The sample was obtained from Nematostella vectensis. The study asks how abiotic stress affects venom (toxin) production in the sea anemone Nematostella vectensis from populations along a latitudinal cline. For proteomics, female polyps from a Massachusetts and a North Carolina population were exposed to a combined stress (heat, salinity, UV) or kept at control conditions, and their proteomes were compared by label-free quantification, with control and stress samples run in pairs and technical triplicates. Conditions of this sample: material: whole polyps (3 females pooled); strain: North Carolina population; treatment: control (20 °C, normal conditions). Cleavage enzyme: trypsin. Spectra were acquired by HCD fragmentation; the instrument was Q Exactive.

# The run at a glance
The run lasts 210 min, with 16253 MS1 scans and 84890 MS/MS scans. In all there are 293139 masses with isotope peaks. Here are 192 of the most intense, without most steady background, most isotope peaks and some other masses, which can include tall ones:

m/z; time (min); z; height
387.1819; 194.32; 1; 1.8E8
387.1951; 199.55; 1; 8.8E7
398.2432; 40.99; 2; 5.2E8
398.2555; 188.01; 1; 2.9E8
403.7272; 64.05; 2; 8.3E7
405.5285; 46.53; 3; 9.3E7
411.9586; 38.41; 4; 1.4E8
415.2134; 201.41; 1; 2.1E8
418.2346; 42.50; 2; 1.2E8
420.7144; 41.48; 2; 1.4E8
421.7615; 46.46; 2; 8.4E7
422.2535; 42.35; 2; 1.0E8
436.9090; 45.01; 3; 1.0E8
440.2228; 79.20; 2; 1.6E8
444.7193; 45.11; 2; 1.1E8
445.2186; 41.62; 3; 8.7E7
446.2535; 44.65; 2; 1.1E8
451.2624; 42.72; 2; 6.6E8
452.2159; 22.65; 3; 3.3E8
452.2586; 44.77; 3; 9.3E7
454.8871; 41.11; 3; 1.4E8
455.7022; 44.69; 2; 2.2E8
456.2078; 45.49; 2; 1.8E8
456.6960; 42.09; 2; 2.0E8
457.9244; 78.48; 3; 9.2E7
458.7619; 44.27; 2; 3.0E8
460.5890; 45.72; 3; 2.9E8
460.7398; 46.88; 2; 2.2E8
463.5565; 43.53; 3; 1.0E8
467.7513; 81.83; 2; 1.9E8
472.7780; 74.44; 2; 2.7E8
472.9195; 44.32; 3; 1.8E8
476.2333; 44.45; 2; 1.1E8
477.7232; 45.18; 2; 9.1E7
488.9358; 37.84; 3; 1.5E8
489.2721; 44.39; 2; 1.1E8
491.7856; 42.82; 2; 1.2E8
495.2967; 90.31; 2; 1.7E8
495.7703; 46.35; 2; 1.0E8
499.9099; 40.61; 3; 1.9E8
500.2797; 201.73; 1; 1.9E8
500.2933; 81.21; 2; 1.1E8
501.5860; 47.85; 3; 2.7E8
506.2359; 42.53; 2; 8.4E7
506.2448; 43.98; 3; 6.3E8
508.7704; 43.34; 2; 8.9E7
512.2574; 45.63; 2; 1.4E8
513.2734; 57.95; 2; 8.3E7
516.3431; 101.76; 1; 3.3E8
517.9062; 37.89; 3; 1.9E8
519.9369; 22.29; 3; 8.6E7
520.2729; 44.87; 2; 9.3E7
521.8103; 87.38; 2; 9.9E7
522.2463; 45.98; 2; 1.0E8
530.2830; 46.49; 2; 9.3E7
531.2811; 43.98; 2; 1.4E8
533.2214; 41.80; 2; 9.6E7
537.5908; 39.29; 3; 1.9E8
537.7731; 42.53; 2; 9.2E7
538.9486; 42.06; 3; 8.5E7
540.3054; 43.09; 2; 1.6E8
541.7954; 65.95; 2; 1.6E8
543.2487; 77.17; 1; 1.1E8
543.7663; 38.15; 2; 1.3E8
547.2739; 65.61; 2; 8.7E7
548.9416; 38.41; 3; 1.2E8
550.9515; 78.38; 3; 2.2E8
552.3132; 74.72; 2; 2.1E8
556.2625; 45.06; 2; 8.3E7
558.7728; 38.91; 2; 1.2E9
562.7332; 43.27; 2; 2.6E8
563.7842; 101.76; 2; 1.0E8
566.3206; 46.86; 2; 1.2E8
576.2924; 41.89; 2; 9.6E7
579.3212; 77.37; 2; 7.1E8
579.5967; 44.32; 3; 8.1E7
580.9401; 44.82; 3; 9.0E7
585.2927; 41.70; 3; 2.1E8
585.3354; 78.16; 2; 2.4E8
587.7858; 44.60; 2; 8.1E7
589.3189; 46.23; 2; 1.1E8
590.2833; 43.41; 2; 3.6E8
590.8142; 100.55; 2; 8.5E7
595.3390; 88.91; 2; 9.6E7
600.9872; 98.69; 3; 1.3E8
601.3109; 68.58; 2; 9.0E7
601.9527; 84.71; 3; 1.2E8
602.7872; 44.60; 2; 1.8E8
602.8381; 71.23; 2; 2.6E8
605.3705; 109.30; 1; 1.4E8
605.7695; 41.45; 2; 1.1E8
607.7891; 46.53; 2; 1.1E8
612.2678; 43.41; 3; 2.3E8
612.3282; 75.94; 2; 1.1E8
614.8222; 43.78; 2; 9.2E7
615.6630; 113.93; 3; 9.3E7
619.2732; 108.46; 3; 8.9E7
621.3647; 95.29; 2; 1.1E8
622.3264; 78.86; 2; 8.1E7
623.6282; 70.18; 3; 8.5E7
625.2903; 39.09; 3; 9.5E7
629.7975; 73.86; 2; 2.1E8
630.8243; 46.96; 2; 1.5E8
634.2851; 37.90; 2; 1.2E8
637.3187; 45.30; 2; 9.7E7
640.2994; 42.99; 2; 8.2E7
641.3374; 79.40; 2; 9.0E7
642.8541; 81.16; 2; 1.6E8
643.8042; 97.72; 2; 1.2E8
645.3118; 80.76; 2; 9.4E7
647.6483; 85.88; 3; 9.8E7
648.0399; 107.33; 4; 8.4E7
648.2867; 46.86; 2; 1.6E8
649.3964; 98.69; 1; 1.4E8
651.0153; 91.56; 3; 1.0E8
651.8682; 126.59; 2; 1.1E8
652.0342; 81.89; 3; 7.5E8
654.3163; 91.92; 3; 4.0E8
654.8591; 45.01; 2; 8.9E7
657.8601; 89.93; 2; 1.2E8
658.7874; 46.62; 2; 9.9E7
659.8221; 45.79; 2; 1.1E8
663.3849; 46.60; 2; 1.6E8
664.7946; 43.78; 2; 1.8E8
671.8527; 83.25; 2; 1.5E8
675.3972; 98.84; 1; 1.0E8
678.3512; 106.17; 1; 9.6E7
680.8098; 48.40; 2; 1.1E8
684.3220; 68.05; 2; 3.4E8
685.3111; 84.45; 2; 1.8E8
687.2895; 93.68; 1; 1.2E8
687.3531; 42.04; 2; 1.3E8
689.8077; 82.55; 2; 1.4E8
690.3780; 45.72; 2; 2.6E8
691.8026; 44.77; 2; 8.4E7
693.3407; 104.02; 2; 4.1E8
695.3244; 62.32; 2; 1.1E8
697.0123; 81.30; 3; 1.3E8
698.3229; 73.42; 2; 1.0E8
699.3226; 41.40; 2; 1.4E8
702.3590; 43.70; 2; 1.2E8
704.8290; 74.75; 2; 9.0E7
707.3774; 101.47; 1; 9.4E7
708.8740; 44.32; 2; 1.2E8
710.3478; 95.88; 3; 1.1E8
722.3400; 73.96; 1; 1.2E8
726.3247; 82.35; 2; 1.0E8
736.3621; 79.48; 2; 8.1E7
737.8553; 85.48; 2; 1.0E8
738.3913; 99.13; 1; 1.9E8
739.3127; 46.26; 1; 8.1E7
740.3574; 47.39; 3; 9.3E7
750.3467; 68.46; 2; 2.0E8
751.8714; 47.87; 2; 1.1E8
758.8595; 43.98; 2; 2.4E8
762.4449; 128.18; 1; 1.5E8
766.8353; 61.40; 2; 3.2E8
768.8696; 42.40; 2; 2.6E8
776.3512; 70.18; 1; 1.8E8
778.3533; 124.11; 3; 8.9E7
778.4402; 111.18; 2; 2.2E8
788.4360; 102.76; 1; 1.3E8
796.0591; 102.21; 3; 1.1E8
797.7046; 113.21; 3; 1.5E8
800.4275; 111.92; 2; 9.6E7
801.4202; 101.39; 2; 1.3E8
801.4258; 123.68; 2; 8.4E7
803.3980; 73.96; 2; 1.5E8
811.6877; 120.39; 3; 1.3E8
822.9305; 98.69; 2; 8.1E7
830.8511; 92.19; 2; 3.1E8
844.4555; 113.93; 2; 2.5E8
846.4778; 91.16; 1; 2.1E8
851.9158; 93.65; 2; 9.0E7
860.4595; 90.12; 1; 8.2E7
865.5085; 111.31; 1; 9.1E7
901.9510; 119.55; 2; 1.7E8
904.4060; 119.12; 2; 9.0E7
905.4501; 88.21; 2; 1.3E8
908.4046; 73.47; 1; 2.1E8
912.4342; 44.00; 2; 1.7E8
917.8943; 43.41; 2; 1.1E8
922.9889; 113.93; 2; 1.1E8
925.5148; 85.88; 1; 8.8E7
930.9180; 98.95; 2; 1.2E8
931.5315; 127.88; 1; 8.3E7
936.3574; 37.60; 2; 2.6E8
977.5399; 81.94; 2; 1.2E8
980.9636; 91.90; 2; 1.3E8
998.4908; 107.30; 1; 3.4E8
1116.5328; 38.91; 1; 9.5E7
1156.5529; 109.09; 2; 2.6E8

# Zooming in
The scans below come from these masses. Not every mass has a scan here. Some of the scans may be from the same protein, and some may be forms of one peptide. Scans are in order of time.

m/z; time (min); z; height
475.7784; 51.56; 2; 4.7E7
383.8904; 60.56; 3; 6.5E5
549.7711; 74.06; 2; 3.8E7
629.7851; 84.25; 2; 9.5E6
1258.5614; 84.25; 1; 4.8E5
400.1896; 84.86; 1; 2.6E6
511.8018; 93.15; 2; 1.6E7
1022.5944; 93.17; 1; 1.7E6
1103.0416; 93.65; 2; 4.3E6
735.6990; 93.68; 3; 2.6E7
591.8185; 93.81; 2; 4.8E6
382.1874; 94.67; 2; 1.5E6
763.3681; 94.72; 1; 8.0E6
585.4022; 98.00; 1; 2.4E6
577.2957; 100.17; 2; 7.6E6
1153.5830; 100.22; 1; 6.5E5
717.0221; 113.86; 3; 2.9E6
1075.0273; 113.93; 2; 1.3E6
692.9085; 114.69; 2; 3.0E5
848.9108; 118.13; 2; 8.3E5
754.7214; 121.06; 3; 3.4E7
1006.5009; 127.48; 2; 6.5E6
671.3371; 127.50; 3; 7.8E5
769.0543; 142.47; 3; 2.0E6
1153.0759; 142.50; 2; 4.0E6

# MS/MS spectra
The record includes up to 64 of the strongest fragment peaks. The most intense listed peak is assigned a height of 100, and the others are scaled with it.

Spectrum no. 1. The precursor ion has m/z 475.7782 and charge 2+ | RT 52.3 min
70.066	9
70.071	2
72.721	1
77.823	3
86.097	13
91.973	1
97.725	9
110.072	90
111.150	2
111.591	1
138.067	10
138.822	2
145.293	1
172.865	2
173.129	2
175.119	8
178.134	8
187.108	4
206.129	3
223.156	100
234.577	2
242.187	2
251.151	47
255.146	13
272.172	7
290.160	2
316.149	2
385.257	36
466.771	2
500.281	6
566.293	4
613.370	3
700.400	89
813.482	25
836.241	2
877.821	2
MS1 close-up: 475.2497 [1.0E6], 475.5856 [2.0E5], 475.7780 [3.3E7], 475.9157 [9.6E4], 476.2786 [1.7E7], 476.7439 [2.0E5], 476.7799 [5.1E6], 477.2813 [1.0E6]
Marked peaks: {"70.07": "immonium P", "86.10": "immonium L/I", "110.07": "immonium H", "175.12": "y1", "223.16": "a2", "251.15": "b2", "255.15": "y2-NH3", "272.17": "y2", "316.15": "SLD internal", "385.26": "y3", "466.77": "precursor-H2O(2+)", "500.28": "y4", "566.29": "b5", "613.37": "y5", "700.40": "y6", "813.48": "y7"}
Call: HISLDIPR (99%)
From: Vitellogenin (NEMVEDRAFT_v1g205229, A7S177)

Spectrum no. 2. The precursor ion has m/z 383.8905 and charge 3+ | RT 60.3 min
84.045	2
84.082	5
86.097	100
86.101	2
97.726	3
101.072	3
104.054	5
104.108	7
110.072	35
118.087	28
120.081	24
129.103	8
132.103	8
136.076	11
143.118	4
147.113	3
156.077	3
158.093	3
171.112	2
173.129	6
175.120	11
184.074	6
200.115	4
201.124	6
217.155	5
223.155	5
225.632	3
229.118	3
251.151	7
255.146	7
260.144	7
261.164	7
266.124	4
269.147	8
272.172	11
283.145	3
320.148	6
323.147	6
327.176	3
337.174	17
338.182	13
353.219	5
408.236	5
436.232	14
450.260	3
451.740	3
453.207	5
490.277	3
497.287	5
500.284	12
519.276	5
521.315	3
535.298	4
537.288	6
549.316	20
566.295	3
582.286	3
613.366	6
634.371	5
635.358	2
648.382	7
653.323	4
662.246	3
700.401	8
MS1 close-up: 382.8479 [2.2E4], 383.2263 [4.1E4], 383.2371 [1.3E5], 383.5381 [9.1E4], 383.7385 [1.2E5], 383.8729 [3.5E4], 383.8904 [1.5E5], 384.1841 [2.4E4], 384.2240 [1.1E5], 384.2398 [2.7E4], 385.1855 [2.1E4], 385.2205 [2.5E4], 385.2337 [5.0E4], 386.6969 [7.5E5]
Compared with scan 1, the neutral mass is about 199.11 Da heavier. Shared peaks include scan 1's y1, y2, y4, y5 and y6. Shifted by that mass: scan 1's b2 to 450.26 (b3 here).
Marked peaks: {"86.10": "immonium L/I", "110.07": "immonium H", "158.09": "y1-NH3", "173.13": "IS-CO internal", "175.12": "y1", "200.12": "b1", "201.12": "IS internal", "223.16": "HI-CO internal", "225.63": "b3(2+)", "229.12": "LD internal", "251.15": "HI internal", "255.15": "y2-NH3", "260.14": "b4-H2O(2+)", "269.15": "b4(2+)", "272.17": "y2", "320.15": "b2-NH3", "337.17": "b2", "338.18": "HIS internal", "450.26": "b3", "500.28": "y4", "519.28": "b4-H2O", "537.29": "b4", "613.37": "y5", "700.40": "y6"}
Call: [Carbamyl]-RHISLDIPR (90%)
From: Vitellogenin (NEMVEDRAFT_v1g205229, A7S177)

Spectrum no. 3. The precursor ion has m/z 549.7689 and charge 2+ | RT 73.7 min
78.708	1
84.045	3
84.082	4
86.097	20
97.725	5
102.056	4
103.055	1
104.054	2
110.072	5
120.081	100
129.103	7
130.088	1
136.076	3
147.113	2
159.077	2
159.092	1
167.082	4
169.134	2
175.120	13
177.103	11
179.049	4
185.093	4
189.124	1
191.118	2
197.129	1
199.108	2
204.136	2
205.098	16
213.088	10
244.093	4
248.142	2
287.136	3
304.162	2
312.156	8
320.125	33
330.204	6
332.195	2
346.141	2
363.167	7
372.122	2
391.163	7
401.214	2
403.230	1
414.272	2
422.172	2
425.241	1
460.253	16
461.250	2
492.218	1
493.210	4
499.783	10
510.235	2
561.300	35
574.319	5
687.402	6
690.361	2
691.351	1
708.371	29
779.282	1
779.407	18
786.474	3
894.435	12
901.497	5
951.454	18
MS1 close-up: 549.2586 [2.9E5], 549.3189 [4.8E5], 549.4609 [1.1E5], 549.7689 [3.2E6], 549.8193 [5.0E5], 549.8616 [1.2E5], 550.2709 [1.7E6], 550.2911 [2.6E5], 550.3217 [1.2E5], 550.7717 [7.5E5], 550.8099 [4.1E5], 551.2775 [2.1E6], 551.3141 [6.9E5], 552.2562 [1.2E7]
Marked peaks: {"84.05": "immonium E-H2O", "102.06": "immonium E", "120.08": "immonium F", "159.08": "TG internal", "175.12": "y1", "177.10": "a2", "205.10": "b2", "244.09": "GDA internal", "287.14": "y2-NH3", "304.16": "y2", "320.13": "b3", "363.17": "a4", "391.16": "b4", "403.23": "y3", "460.25": "y4", "561.30": "y5", "690.36": "y6-H2O", "708.37": "y6", "779.41": "y7", "894.44": "y8", "951.45": "y9"}
Call: FGDAFTGVER (99%)
From: Vitellogenin (NEMVEDRAFT_v1g205229, A7S177)

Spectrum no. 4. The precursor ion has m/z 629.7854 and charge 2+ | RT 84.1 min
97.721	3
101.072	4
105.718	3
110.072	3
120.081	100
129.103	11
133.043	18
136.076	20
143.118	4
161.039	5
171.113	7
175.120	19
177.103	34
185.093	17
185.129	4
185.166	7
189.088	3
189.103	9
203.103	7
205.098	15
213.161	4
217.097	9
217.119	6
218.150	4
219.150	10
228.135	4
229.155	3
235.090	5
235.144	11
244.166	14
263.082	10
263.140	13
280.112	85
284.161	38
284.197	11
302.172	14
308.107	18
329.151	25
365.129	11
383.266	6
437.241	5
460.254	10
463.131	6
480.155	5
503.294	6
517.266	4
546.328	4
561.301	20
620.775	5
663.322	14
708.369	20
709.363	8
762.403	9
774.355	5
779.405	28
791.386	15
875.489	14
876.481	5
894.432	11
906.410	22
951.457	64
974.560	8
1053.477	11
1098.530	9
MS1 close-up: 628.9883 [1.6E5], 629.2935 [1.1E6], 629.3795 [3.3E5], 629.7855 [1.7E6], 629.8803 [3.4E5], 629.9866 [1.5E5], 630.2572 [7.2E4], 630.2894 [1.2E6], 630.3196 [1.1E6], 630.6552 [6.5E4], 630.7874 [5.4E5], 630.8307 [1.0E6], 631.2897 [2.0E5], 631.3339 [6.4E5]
Relative to scan 3, the neutral mass is about 160.03 Da heavier. The peaks in common include scan 3's y1, y4, y5, y6, y7, y8 and y9. Shifted by that mass: scan 3's b2 to 365.13 (b3 here), b3 to 480.16 (b4 here).
Marked peaks: {"120.08": "immonium F", "133.04": "a1", "175.12": "y1", "177.10": "FG-CO internal", "205.10": "FG internal", "280.11": "a2", "308.11": "b2", "365.13": "b3", "460.25": "y4", "480.16": "b4", "561.30": "y5", "620.78": "precursor-H2O(2+)", "708.37": "y6", "779.41": "y7", "894.43": "y8", "951.46": "y9", "1098.53": "y10"}
Call: C[Carbamidomethyl]FGDAFTGVER (99%)
From: Vitellogenin (NEMVEDRAFT_v1g205229, A7S177)

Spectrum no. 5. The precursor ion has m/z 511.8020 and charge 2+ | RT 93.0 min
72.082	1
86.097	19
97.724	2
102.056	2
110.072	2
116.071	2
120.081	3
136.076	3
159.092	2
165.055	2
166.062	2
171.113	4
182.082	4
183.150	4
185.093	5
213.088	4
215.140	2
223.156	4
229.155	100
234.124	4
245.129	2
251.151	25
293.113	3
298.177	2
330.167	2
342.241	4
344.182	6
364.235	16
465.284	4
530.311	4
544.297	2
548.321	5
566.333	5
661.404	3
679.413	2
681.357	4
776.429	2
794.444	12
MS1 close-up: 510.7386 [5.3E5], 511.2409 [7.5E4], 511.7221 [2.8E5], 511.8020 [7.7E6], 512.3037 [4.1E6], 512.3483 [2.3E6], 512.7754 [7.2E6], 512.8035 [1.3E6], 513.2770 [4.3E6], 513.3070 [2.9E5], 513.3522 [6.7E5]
Marked peaks: {"86.10": "immonium L/I", "110.07": "immonium H", "185.09": "DP-CO internal", "213.09": "DP internal", "215.14": "LT internal", "223.16": "a2", "229.16": "y2", "251.15": "b2", "330.17": "TID internal", "344.18": "y3", "364.24": "b3", "465.28": "b4", "548.32": "b5-H2O", "566.33": "b5", "661.40": "b6-H2O", "679.41": "b6", "776.43": "b7-H2O", "794.44": "b7"}
Call: LHLTTIDPI (99%)
From: Vitellogenin (NEMVEDRAFT_v1g205229, A7S177)

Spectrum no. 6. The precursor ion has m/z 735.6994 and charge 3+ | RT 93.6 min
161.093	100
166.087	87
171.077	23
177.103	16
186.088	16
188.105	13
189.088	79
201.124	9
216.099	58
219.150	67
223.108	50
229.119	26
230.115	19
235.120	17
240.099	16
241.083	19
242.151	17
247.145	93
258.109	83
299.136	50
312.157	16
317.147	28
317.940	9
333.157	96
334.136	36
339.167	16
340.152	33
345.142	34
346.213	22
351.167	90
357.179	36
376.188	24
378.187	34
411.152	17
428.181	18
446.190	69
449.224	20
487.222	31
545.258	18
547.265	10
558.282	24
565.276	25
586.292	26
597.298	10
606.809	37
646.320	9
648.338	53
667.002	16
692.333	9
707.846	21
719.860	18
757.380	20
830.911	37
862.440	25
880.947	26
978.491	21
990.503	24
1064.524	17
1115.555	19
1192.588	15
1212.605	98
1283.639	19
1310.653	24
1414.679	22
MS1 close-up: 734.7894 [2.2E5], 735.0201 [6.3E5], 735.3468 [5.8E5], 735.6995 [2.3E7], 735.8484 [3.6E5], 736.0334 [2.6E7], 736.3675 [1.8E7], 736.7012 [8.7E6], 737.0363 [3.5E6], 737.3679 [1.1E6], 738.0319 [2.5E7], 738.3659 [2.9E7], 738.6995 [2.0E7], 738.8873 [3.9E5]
Marked peaks: {"161.09": "a2", "166.09": "y1", "171.08": "b2-H2O", "186.09": "QG internal", "188.11": "SQ-CO internal", "189.09": "b2", "201.12": "SI internal", "216.10": "SQ internal", "219.15": "VF-CO internal", "223.11": "y2", "229.12": "EV internal", "230.12": "QE-CO internal", "235.12": "PH internal", "240.10": "QE-H2O internal", "242.15": "IQ internal", "247.15": "VF internal", "258.11": "QE internal", "299.14": "b3-H2O", "317.15": "b3", "333.16": "y3-H2O", "339.17": "QEV-H2O internal", "345.14": "SQE internal", "346.21": "VFV internal", "351.17": "y3", "357.18": "QEV internal", "376.19": "EVF internal", "378.19": "FVM internal", "428.18": "b4-H2O", "446.19": "b4", "449.22": "FVMA internal", "545.26": "b5", "558.28": "y10(2+)", "565.28": "PHSKD internal", "606.81": "y11(2+)", "648.34": "y6", "692.33": "b6", "707.85": "y13(2+)", "757.38": "y14(2+)", "830.91": "y15(2+)", "978.49": "y9", "1115.56": "y10", "1212.61": "y11", "1283.64": "y12", "1414.68": "y13"}
Call: TSQEVFVMAPHSKDPSIQGF (99%)
From: Vitellogenin (NEMVEDRAFT_v1g205229, A7S177)

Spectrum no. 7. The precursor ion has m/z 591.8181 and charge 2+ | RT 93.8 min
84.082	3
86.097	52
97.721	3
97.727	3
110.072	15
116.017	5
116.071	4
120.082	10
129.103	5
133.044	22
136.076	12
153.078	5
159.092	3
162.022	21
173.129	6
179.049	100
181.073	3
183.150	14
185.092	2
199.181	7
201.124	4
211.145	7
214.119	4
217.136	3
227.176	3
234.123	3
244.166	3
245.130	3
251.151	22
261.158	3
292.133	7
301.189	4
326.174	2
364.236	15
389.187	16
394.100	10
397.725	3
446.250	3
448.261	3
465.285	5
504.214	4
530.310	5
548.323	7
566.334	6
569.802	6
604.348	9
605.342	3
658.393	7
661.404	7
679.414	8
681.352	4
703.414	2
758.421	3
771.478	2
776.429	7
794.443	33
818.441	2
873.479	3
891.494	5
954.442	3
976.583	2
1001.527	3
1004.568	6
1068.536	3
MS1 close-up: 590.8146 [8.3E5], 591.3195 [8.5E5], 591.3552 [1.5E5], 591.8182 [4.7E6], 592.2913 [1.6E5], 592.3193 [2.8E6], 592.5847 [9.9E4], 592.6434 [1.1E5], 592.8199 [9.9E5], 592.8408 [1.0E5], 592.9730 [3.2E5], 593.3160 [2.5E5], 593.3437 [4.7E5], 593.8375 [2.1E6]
Compared with scan 5, the neutral mass is about 160.03 Da heavier. Recurring here: that scan's b2, b3, b4, b5, b6 and b7. Shifted by that mass: that scan's y2 to 389.19 (y3 here), y3 to 504.21 (y4 here).
Marked peaks: {"86.10": "immonium L/I", "110.07": "immonium H", "133.04": "immonium C(cam)", "179.05": "y1", "183.15": "PI-CO internal", "211.15": "PI internal", "251.15": "b2", "292.13": "y2", "326.17": "IDP internal", "364.24": "b3", "389.19": "y3", "397.73": "b7(2+)", "446.25": "b8(2+)", "465.29": "b4", "504.21": "y4", "548.32": "b5-H2O", "566.33": "b5", "661.40": "b6-H2O", "679.41": "b6", "776.43": "b7-H2O", "794.44": "b7", "873.48": "b8-H2O", "891.49": "b8"}
Call: LHLTTIDPIC[Carbamidomethyl] (99%)
From: Vitellogenin (NEMVEDRAFT_v1g205229, A7S177)

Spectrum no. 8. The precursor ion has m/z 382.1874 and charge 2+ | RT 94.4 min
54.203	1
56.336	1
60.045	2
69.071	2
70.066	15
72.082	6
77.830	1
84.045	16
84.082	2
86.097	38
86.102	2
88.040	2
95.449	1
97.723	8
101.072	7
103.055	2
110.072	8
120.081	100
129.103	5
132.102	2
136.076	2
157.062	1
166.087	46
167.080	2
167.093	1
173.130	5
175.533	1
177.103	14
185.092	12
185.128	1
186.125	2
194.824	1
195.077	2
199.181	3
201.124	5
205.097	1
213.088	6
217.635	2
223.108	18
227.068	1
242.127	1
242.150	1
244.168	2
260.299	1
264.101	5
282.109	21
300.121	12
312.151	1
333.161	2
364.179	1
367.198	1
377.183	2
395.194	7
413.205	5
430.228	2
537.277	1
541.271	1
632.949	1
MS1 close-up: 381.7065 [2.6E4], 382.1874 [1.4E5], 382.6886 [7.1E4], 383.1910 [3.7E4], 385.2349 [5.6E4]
Marked peaks: {"60.05": "immonium S", "70.07": "immonium P", "84.05": "immonium Q-NH3", "86.10": "immonium L/I", "88.04": "a1", "101.07": "immonium Q", "120.08": "immonium F", "166.09": "y1", "173.13": "SI-CO internal", "185.09": "a2", "195.08": "b2-H2O", "201.12": "SI internal", "205.10": "y2-H2O", "213.09": "b2", "223.11": "y2", "242.15": "IQ internal", "282.11": "b3-H2O", "300.12": "b3", "395.19": "b4-H2O", "413.21": "b4"}
Call: DPSIQGF (95%)
From: Vitellogenin (NEMVEDRAFT_v1g205229, A7S177)

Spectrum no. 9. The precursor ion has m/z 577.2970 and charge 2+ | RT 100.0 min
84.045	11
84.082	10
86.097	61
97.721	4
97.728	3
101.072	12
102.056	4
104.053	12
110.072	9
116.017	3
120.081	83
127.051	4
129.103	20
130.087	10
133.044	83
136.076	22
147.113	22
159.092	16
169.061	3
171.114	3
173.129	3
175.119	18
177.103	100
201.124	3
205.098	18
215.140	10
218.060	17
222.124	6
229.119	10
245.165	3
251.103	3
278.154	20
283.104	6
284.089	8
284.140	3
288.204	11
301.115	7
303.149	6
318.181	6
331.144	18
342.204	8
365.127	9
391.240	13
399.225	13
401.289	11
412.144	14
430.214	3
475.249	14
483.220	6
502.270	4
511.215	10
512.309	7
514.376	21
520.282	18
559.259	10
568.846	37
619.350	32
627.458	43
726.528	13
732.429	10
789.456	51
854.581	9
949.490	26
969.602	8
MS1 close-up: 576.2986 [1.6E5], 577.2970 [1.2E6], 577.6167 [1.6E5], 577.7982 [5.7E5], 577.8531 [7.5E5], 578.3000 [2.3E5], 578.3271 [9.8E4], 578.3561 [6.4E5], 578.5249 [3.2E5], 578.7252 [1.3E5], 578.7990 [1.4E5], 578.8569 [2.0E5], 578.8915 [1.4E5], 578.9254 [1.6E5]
Marked peaks: {"84.05": "immonium E-H2O", "84.08": "immonium K-NH3", "86.10": "immonium L/I", "102.06": "immonium E", "104.05": "immonium M", "120.08": "immonium F", "129.10": "y1-H2O", "130.09": "y1-NH3", "133.04": "immonium C(cam)", "147.11": "y1", "171.11": "GI internal", "177.10": "a2", "201.12": "VE-CO internal", "205.10": "b2", "218.06": "C[Carbamidomethyl]G internal", "229.12": "VE internal", "278.15": "y2", "331.14": "C[Carbamidomethyl]GI internal", "342.20": "IVE internal", "365.13": "b3", "391.24": "y3", "399.23": "GIVE internal", "430.21": "C[Carbamidomethyl]GIV internal", "475.25": "y8(2+)", "502.27": "y4-H2O", "520.28": "y4", "619.35": "y5", "732.43": "y6", "789.46": "y7", "949.49": "y8"}
Call: GFC[Carbamidomethyl]GIVEIMK (99%)
From: Vitellogenin (NEMVEDRAFT_v1g205229, A7S177)

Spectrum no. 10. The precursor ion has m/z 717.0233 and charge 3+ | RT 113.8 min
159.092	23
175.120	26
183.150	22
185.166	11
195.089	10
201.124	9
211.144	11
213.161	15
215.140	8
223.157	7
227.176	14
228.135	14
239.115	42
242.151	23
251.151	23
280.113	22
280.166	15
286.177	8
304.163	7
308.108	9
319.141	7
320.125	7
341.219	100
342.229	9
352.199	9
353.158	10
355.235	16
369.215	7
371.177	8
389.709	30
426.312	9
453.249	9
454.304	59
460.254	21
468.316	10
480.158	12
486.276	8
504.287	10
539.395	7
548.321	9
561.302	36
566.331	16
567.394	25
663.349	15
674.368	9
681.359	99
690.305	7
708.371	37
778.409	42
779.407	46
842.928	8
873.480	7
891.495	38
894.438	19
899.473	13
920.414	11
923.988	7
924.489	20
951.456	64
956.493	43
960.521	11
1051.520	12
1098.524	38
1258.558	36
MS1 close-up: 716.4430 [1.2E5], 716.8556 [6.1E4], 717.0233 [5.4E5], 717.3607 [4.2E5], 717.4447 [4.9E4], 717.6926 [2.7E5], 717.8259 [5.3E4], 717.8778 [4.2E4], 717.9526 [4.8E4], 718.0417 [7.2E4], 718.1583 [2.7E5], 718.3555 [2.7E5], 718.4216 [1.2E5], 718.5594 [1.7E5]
Against scan 4, this peptide measures about 890.49 Da heavier. Shared peaks include scan 4's y1, y4, y5, y6, y7, y8, y9 and y10.
Marked peaks: {"175.12": "y1", "183.15": "PI-CO internal", "211.14": "PI internal", "215.14": "LT internal", "223.16": "a2", "251.15": "b2", "280.11": "C[Carbamidomethyl]F-CO internal", "304.16": "y2", "308.11": "C[Carbamidomethyl]F internal", "320.13": "FGD internal", "352.20": "b3", "371.18": "PIC[Carbamidomethyl] internal", "389.71": "b7(2+)", "453.25": "b4", "460.25": "y4", "480.16": "C[Carbamidomethyl]FGD internal", "548.32": "b5-H2O", "561.30": "y5", "566.33": "b5", "663.35": "b6-H2O", "681.36": "b6", "708.37": "y6", "778.41": "b7", "779.41": "y7", "873.48": "b8-H2O", "891.50": "b8", "894.44": "y8", "951.46": "y9", "1051.52": "b9", "1098.52": "y10", "1258.56": "y11"}
Call: HLTTIDPIC[Carbamidomethyl]FGDAFTGVER (99%)
From: Vitellogenin (NEMVEDRAFT_v1g205229, A7S177)

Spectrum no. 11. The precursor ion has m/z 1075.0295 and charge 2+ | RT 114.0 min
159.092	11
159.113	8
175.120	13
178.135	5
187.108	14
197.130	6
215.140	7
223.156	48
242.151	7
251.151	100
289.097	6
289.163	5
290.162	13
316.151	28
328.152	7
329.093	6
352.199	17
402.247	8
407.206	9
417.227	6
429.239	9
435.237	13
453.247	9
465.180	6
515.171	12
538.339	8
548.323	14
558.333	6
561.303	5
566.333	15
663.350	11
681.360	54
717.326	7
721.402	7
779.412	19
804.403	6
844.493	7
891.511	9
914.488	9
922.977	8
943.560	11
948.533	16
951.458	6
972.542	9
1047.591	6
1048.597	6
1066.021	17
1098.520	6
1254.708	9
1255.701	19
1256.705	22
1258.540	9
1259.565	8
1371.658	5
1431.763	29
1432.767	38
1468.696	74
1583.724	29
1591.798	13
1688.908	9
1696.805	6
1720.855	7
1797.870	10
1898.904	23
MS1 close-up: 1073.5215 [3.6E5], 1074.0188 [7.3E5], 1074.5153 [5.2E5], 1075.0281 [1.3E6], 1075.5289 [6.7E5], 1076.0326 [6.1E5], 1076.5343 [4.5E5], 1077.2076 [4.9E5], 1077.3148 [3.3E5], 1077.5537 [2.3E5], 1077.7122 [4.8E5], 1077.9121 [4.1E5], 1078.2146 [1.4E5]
Same neutral mass as scan 10, in a different charge state and at about the same time. Shared peaks include that scan's b4, b5, b6, y1, y5, y7, y9 and y10.
Marked peaks: {"175.12": "y1", "197.13": "LT-H2O internal", "215.14": "LT internal", "223.16": "a2", "251.15": "b2", "352.20": "b3", "435.24": "b4-H2O", "453.25": "b4", "538.34": "a5", "548.32": "b5-H2O", "561.30": "y5", "566.33": "b5", "663.35": "b6-H2O", "681.36": "b6", "779.41": "y7", "951.46": "y9", "1066.02": "precursor-H2O(2+)", "1098.52": "y10", "1468.70": "y13", "1583.72": "y14", "1696.81": "y15", "1797.87": "y16", "1898.90": "y17"}
Call: HLTTIDPIC[Carbamidomethyl]FGDAFTGVER (99%)
From: Vitellogenin (NEMVEDRAFT_v1g205229, A7S177)

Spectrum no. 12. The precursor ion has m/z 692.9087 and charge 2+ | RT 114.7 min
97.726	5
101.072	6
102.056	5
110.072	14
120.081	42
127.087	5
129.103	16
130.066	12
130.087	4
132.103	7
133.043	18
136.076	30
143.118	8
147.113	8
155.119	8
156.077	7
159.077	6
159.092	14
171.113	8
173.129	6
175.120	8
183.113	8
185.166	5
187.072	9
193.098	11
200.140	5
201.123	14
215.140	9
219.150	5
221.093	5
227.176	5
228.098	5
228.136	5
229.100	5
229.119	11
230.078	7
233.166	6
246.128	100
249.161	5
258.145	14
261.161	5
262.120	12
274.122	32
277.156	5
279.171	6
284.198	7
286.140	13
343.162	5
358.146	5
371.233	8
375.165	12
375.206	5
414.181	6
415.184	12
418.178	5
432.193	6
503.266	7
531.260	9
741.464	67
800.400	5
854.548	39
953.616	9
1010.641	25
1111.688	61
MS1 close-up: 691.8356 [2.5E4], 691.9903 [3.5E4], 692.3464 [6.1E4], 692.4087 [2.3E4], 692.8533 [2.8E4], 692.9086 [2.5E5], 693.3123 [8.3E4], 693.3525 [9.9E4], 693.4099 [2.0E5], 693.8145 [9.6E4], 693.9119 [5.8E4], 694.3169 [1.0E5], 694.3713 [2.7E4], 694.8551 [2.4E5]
Marked peaks: {"133.04": "a1", "159.08": "TG internal", "175.12": "y1", "215.14": "IT internal", "246.13": "a2", "258.15": "TGV internal", "274.12": "b2", "371.23": "y7(2+)", "375.17": "b3", "414.18": "b4-H2O", "432.19": "b4", "503.27": "a5", "531.26": "b5", "741.46": "y7", "854.55": "y8", "953.62": "y9", "1010.64": "y10", "1111.69": "y11"}
Call: C[Carbamidomethyl]ITGVLPTLAALR (99%)
From: Vitellogenin (NEMVEDRAFT_v1g205229, A7S177)

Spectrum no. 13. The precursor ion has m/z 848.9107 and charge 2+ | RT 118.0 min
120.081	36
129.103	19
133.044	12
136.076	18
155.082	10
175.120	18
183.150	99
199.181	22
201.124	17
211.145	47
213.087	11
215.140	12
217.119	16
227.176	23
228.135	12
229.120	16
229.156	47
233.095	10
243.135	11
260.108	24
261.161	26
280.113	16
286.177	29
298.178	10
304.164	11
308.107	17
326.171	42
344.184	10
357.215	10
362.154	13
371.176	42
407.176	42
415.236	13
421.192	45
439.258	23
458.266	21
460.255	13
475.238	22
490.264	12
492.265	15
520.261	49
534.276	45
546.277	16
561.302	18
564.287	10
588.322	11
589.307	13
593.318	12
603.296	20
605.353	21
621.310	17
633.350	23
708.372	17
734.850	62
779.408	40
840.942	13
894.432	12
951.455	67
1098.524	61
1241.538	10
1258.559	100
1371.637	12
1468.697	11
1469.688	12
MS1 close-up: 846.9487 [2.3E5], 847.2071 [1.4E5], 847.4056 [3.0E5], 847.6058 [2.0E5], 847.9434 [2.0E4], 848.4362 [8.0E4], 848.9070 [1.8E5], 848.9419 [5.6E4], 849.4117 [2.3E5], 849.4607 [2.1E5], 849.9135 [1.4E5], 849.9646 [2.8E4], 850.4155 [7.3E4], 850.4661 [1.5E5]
Compared with scan 4, this peptide measures about 438.25 Da heavier. Recurring here: scan 4's y1, y4, y5, y6, y7, y8, y9 and y10.
Marked peaks: {"120.08": "immonium F", "133.04": "immonium C(cam)", "175.12": "y1", "201.12": "a2", "229.12": "b2", "298.18": "a3", "304.16": "y2", "326.17": "b3", "371.18": "PIC[Carbamidomethyl] internal", "421.19": "IC[Carbamidomethyl]F internal", "439.26": "b4", "460.26": "y4", "561.30": "y5", "708.37": "y6", "734.85": "y13(2+)", "779.41": "y7", "894.43": "y8", "951.46": "y9", "1098.52": "y10", "1241.54": "y11-NH3", "1258.56": "y11", "1371.64": "y12", "1468.70": "y13", "1469.69": "y13 isotope"}
Call: IDPIC[Carbamidomethyl]FGDAFTGVER (99%)
From: Vitellogenin (NEMVEDRAFT_v1g205229, A7S177)

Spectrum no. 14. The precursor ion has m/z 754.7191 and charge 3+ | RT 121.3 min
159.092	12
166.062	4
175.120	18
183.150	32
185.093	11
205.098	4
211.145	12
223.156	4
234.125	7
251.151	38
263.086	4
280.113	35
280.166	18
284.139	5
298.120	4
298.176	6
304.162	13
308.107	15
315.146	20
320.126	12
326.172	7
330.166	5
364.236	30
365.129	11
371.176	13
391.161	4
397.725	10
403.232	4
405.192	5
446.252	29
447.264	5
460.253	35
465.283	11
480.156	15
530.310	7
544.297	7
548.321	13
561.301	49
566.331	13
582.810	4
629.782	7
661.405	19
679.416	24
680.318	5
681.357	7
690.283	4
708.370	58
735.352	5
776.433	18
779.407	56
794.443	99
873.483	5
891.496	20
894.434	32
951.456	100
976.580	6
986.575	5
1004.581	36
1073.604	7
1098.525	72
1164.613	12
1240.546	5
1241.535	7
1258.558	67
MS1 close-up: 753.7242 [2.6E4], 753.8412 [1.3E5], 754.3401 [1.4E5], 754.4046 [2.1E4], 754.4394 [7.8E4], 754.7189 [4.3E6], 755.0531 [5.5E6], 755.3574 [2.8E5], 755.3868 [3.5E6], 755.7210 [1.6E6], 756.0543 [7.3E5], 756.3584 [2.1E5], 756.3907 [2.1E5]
Relative to scan 10, the neutral mass is about 113.09 Da heavier. Recurring here: that scan's y4, y5, y6, y7, y8, y9, y10 and y11. Moved by the same mass: scan 10's b2 to 364.24 (b3 here), b3 to 465.28 (b4 here), b4 to 566.33 (b5 here), b5 to 679.42 (b6 here), b6 to 794.44 (b7 here).
Marked peaks: {"175.12": "y1", "183.15": "PI-CO internal", "205.10": "FG internal", "211.15": "PI internal", "223.16": "a2", "251.15": "b2", "280.11": "C[Carbamidomethyl]F-CO internal", "304.16": "y2", "308.11": "C[Carbamidomethyl]F internal", "320.13": "FGD internal", "326.17": "IDP internal", "330.17": "TID internal", "364.24": "b3", "365.13": "C[Carbamidomethyl]FG internal", "371.18": "PIC[Carbamidomethyl] internal", "391.16": "FGDA internal", "397.73": "b7(2+)", "403.23": "y3", "446.25": "b8(2+)", "460.25": "y4", "465.28": "b4", "480.16": "C[Carbamidomethyl]FGD internal", "548.32": "b5-H2O", "561.30": "y5", "566.33": "b5", "582.81": "b10(2+)", "629.78": "y11(2+)", "661.41": "b6-H2O", "679.42": "b6", "708.37": "y6", "776.43": "b7-H2O", "779.41": "y7", "794.44": "b7", "873.48": "b8-H2O", "891.50": "b8", "894.43": "y8", "951.46": "y9", "976.58": "a9", "986.58": "b9-H2O", "1004.58": "b9", "1098.53": "y10", "1164.61": "b10", "1240.55": "y11-H2O", "1241.54": "y11-NH3", "1258.56": "y11"}
Call: LHLTTIDPIC[Carbamidomethyl]FGDAFTGVER (99%)
From: Vitellogenin (NEMVEDRAFT_v1g205229, A7S177)

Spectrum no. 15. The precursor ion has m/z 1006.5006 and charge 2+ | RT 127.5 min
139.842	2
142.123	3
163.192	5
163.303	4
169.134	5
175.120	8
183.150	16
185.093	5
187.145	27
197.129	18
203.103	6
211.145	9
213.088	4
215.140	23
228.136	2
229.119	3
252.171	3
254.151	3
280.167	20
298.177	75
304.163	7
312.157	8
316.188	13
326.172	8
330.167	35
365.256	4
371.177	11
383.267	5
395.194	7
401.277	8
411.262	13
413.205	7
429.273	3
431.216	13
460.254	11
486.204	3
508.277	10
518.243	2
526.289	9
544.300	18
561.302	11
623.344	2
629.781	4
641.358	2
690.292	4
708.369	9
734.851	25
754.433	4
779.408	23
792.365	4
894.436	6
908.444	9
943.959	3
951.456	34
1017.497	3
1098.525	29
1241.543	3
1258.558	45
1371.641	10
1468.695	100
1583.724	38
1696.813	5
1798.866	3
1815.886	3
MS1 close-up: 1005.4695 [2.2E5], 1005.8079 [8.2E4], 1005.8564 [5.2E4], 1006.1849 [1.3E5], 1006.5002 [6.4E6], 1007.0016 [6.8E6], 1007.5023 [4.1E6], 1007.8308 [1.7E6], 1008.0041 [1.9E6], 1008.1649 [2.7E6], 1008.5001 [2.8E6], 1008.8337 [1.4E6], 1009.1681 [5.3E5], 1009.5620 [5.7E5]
Against scan 11, the neutral mass is about 137.06 Da lighter. Shared peaks include that scan's y1, y5, y7, y9, y10, y13, y14 and y15. Moved by the same mass: scan 11's b3 to 215.14 (b2 here), b4 to 316.19 (b3 here), b5 to 429.27 (b4 here), b6 to 544.30 (b5 here).
Marked peaks: {"175.12": "y1", "183.15": "PI-CO internal", "185.09": "DP-CO internal", "187.15": "a2", "197.13": "b2-H2O", "203.10": "TT internal", "211.15": "PI internal", "213.09": "DP internal", "215.14": "b2", "229.12": "ID internal", "298.18": "b3-H2O", "304.16": "y2", "312.16": "TID-H2O internal", "316.19": "b3", "326.17": "IDP internal", "330.17": "TID internal", "371.18": "PIC[Carbamidomethyl] internal", "401.28": "a4", "411.26": "b4-H2O", "429.27": "b4", "431.22": "TTID internal", "460.25": "y4", "486.20": "DPIC[Carbamidomethyl] internal", "518.24": "PIC[Carbamidomethyl]F internal", "526.29": "b5-H2O", "544.30": "b5", "561.30": "y5", "623.34": "b6-H2O", "629.78": "y11(2+)", "641.36": "b6", "690.29": "PIC[Carbamidomethyl]FGD internal", "708.37": "y6", "734.85": "y13(2+)", "754.43": "b7", "779.41": "y7", "792.37": "y14(2+)", "894.44": "y8", "951.46": "y9", "1098.53": "y10", "1258.56": "y11", "1371.64": "y12", "1468.70": "y13", "1583.72": "y14", "1696.81": "y15"}
Call: LTTIDPIC[Carbamidomethyl]FGDAFTGVER (99%)
From: Vitellogenin (NEMVEDRAFT_v1g205229, A7S177)

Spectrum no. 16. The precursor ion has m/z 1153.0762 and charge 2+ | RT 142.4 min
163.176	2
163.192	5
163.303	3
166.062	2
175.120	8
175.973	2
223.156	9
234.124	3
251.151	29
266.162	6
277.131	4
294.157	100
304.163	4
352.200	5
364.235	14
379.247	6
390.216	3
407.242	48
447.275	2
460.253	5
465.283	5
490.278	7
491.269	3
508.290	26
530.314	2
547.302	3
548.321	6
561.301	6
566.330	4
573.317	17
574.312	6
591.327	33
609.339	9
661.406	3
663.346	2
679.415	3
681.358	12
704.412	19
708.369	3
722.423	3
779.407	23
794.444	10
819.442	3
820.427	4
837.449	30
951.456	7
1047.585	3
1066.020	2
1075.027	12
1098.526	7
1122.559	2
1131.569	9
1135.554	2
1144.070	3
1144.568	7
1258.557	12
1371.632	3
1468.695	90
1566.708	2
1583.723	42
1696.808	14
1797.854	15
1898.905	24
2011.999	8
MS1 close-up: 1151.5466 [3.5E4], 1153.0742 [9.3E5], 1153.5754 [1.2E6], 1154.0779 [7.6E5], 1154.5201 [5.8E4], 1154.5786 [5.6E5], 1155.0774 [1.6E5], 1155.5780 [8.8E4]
Relative to scan 14, this peptide measures about 43.00 Da heavier. Shared peaks include that scan's y2, y4, y5, y6, y7, y9, y10 and y11. Moved by the same mass: that scan's b2 to 294.16, b3 to 407.24, b4 to 508.29, b5 to 609.34, b6 to 722.42.
Marked peaks: {"175.12": "y1", "223.16": "HL-CO internal", "251.15": "HL internal", "266.16": "a2", "294.16": "b2", "304.16": "y2", "352.20": "HLT internal", "379.25": "a3", "407.24": "b3", "460.25": "y4", "490.28": "b4-H2O", "508.29": "b4", "561.30": "y5", "591.33": "b5-H2O", "609.34": "b5", "704.41": "b6-H2O", "708.37": "y6", "722.42": "b6", "779.41": "y7", "819.44": "b7-H2O", "837.45": "b7", "951.46": "y9", "1047.59": "b9", "1066.02": "b19(2+)", "1075.03": "y19(2+)", "1098.53": "y10", "1144.07": "precursor-H2O(2+)", "1144.57": "precursor-NH3(2+)", "1258.56": "y11", "1371.63": "y12", "1468.70": "y13", "1566.71": "y14-NH3", "1583.72": "y14", "1696.81": "y15", "1797.85": "y16", "1898.91": "y17", "2012.00": "y18"}
Call: [Carbamyl]-LHLTTIDPIC[Carbamidomethyl]FGDAFTGVER (90%)
From: Vitellogenin (NEMVEDRAFT_v1g205229, A7S177)

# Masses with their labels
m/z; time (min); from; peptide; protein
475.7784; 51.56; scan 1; HISLDIPR; Vitellogenin (A7S177)
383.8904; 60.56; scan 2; [Carbamyl]-RHISLDIPR; Vitellogenin (A7S177)
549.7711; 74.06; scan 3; FGDAFTGVER; Vitellogenin (A7S177)
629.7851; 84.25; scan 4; C[Carbamidomethyl]FGDAFTGVER; Vitellogenin (A7S177)
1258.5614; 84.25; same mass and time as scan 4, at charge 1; C[Carbamidomethyl]FGDAFTGVER; Vitellogenin (A7S177)
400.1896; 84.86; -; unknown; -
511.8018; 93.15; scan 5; LHLTTIDPI; Vitellogenin (A7S177)
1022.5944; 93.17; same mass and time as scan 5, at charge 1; LHLTTIDPI; Vitellogenin (A7S177)
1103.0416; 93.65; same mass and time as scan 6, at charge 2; TSQEVFVMAPHSKDPSIQGF; Vitellogenin (A7S177)
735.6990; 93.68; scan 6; TSQEVFVMAPHSKDPSIQGF; Vitellogenin (A7S177)
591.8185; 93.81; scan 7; LHLTTIDPIC[Carbamidomethyl]; Vitellogenin (A7S177)
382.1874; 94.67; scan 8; DPSIQGF; Vitellogenin (A7S177)
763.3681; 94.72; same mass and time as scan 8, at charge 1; DPSIQGF; Vitellogenin (A7S177)
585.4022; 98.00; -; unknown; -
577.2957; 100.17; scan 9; GFC[Carbamidomethyl]GIVEIMK; Vitellogenin (A7S177)
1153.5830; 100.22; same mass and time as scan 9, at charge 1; GFC[Carbamidomethyl]GIVEIMK; Vitellogenin (A7S177)
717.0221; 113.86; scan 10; HLTTIDPIC[Carbamidomethyl]FGDAFTGVER; Vitellogenin (A7S177)
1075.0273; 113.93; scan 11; HLTTIDPIC[Carbamidomethyl]FGDAFTGVER; Vitellogenin (A7S177)
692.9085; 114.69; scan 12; C[Carbamidomethyl]ITGVLPTLAALR; Vitellogenin (A7S177)
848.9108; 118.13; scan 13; IDPIC[Carbamidomethyl]FGDAFTGVER; Vitellogenin (A7S177)
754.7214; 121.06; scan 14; LHLTTIDPIC[Carbamidomethyl]FGDAFTGVER; Vitellogenin (A7S177)
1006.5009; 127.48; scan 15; LTTIDPIC[Carbamidomethyl]FGDAFTGVER; Vitellogenin (A7S177)
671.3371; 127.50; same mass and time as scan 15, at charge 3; LTTIDPIC[Carbamidomethyl]FGDAFTGVER; Vitellogenin (A7S177)
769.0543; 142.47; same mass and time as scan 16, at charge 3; [Carbamyl]-LHLTTIDPIC[Carbamidomethyl]FGDAFTGVER; Vitellogenin (A7S177)
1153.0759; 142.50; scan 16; [Carbamyl]-LHLTTIDPIC[Carbamidomethyl]FGDAFTGVER; Vitellogenin (A7S177)

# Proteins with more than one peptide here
- Scans 1, 2, 3, 4, 5, 6, 7, 8, 9, 10, 11, 12, 13, 14, 15 and 16: 14 peptides of Vitellogenin (NEMVEDRAFT_v1g205229, A7S177). These scans cover residues 1014-1041 and 1050-1091 of its 1488 residues.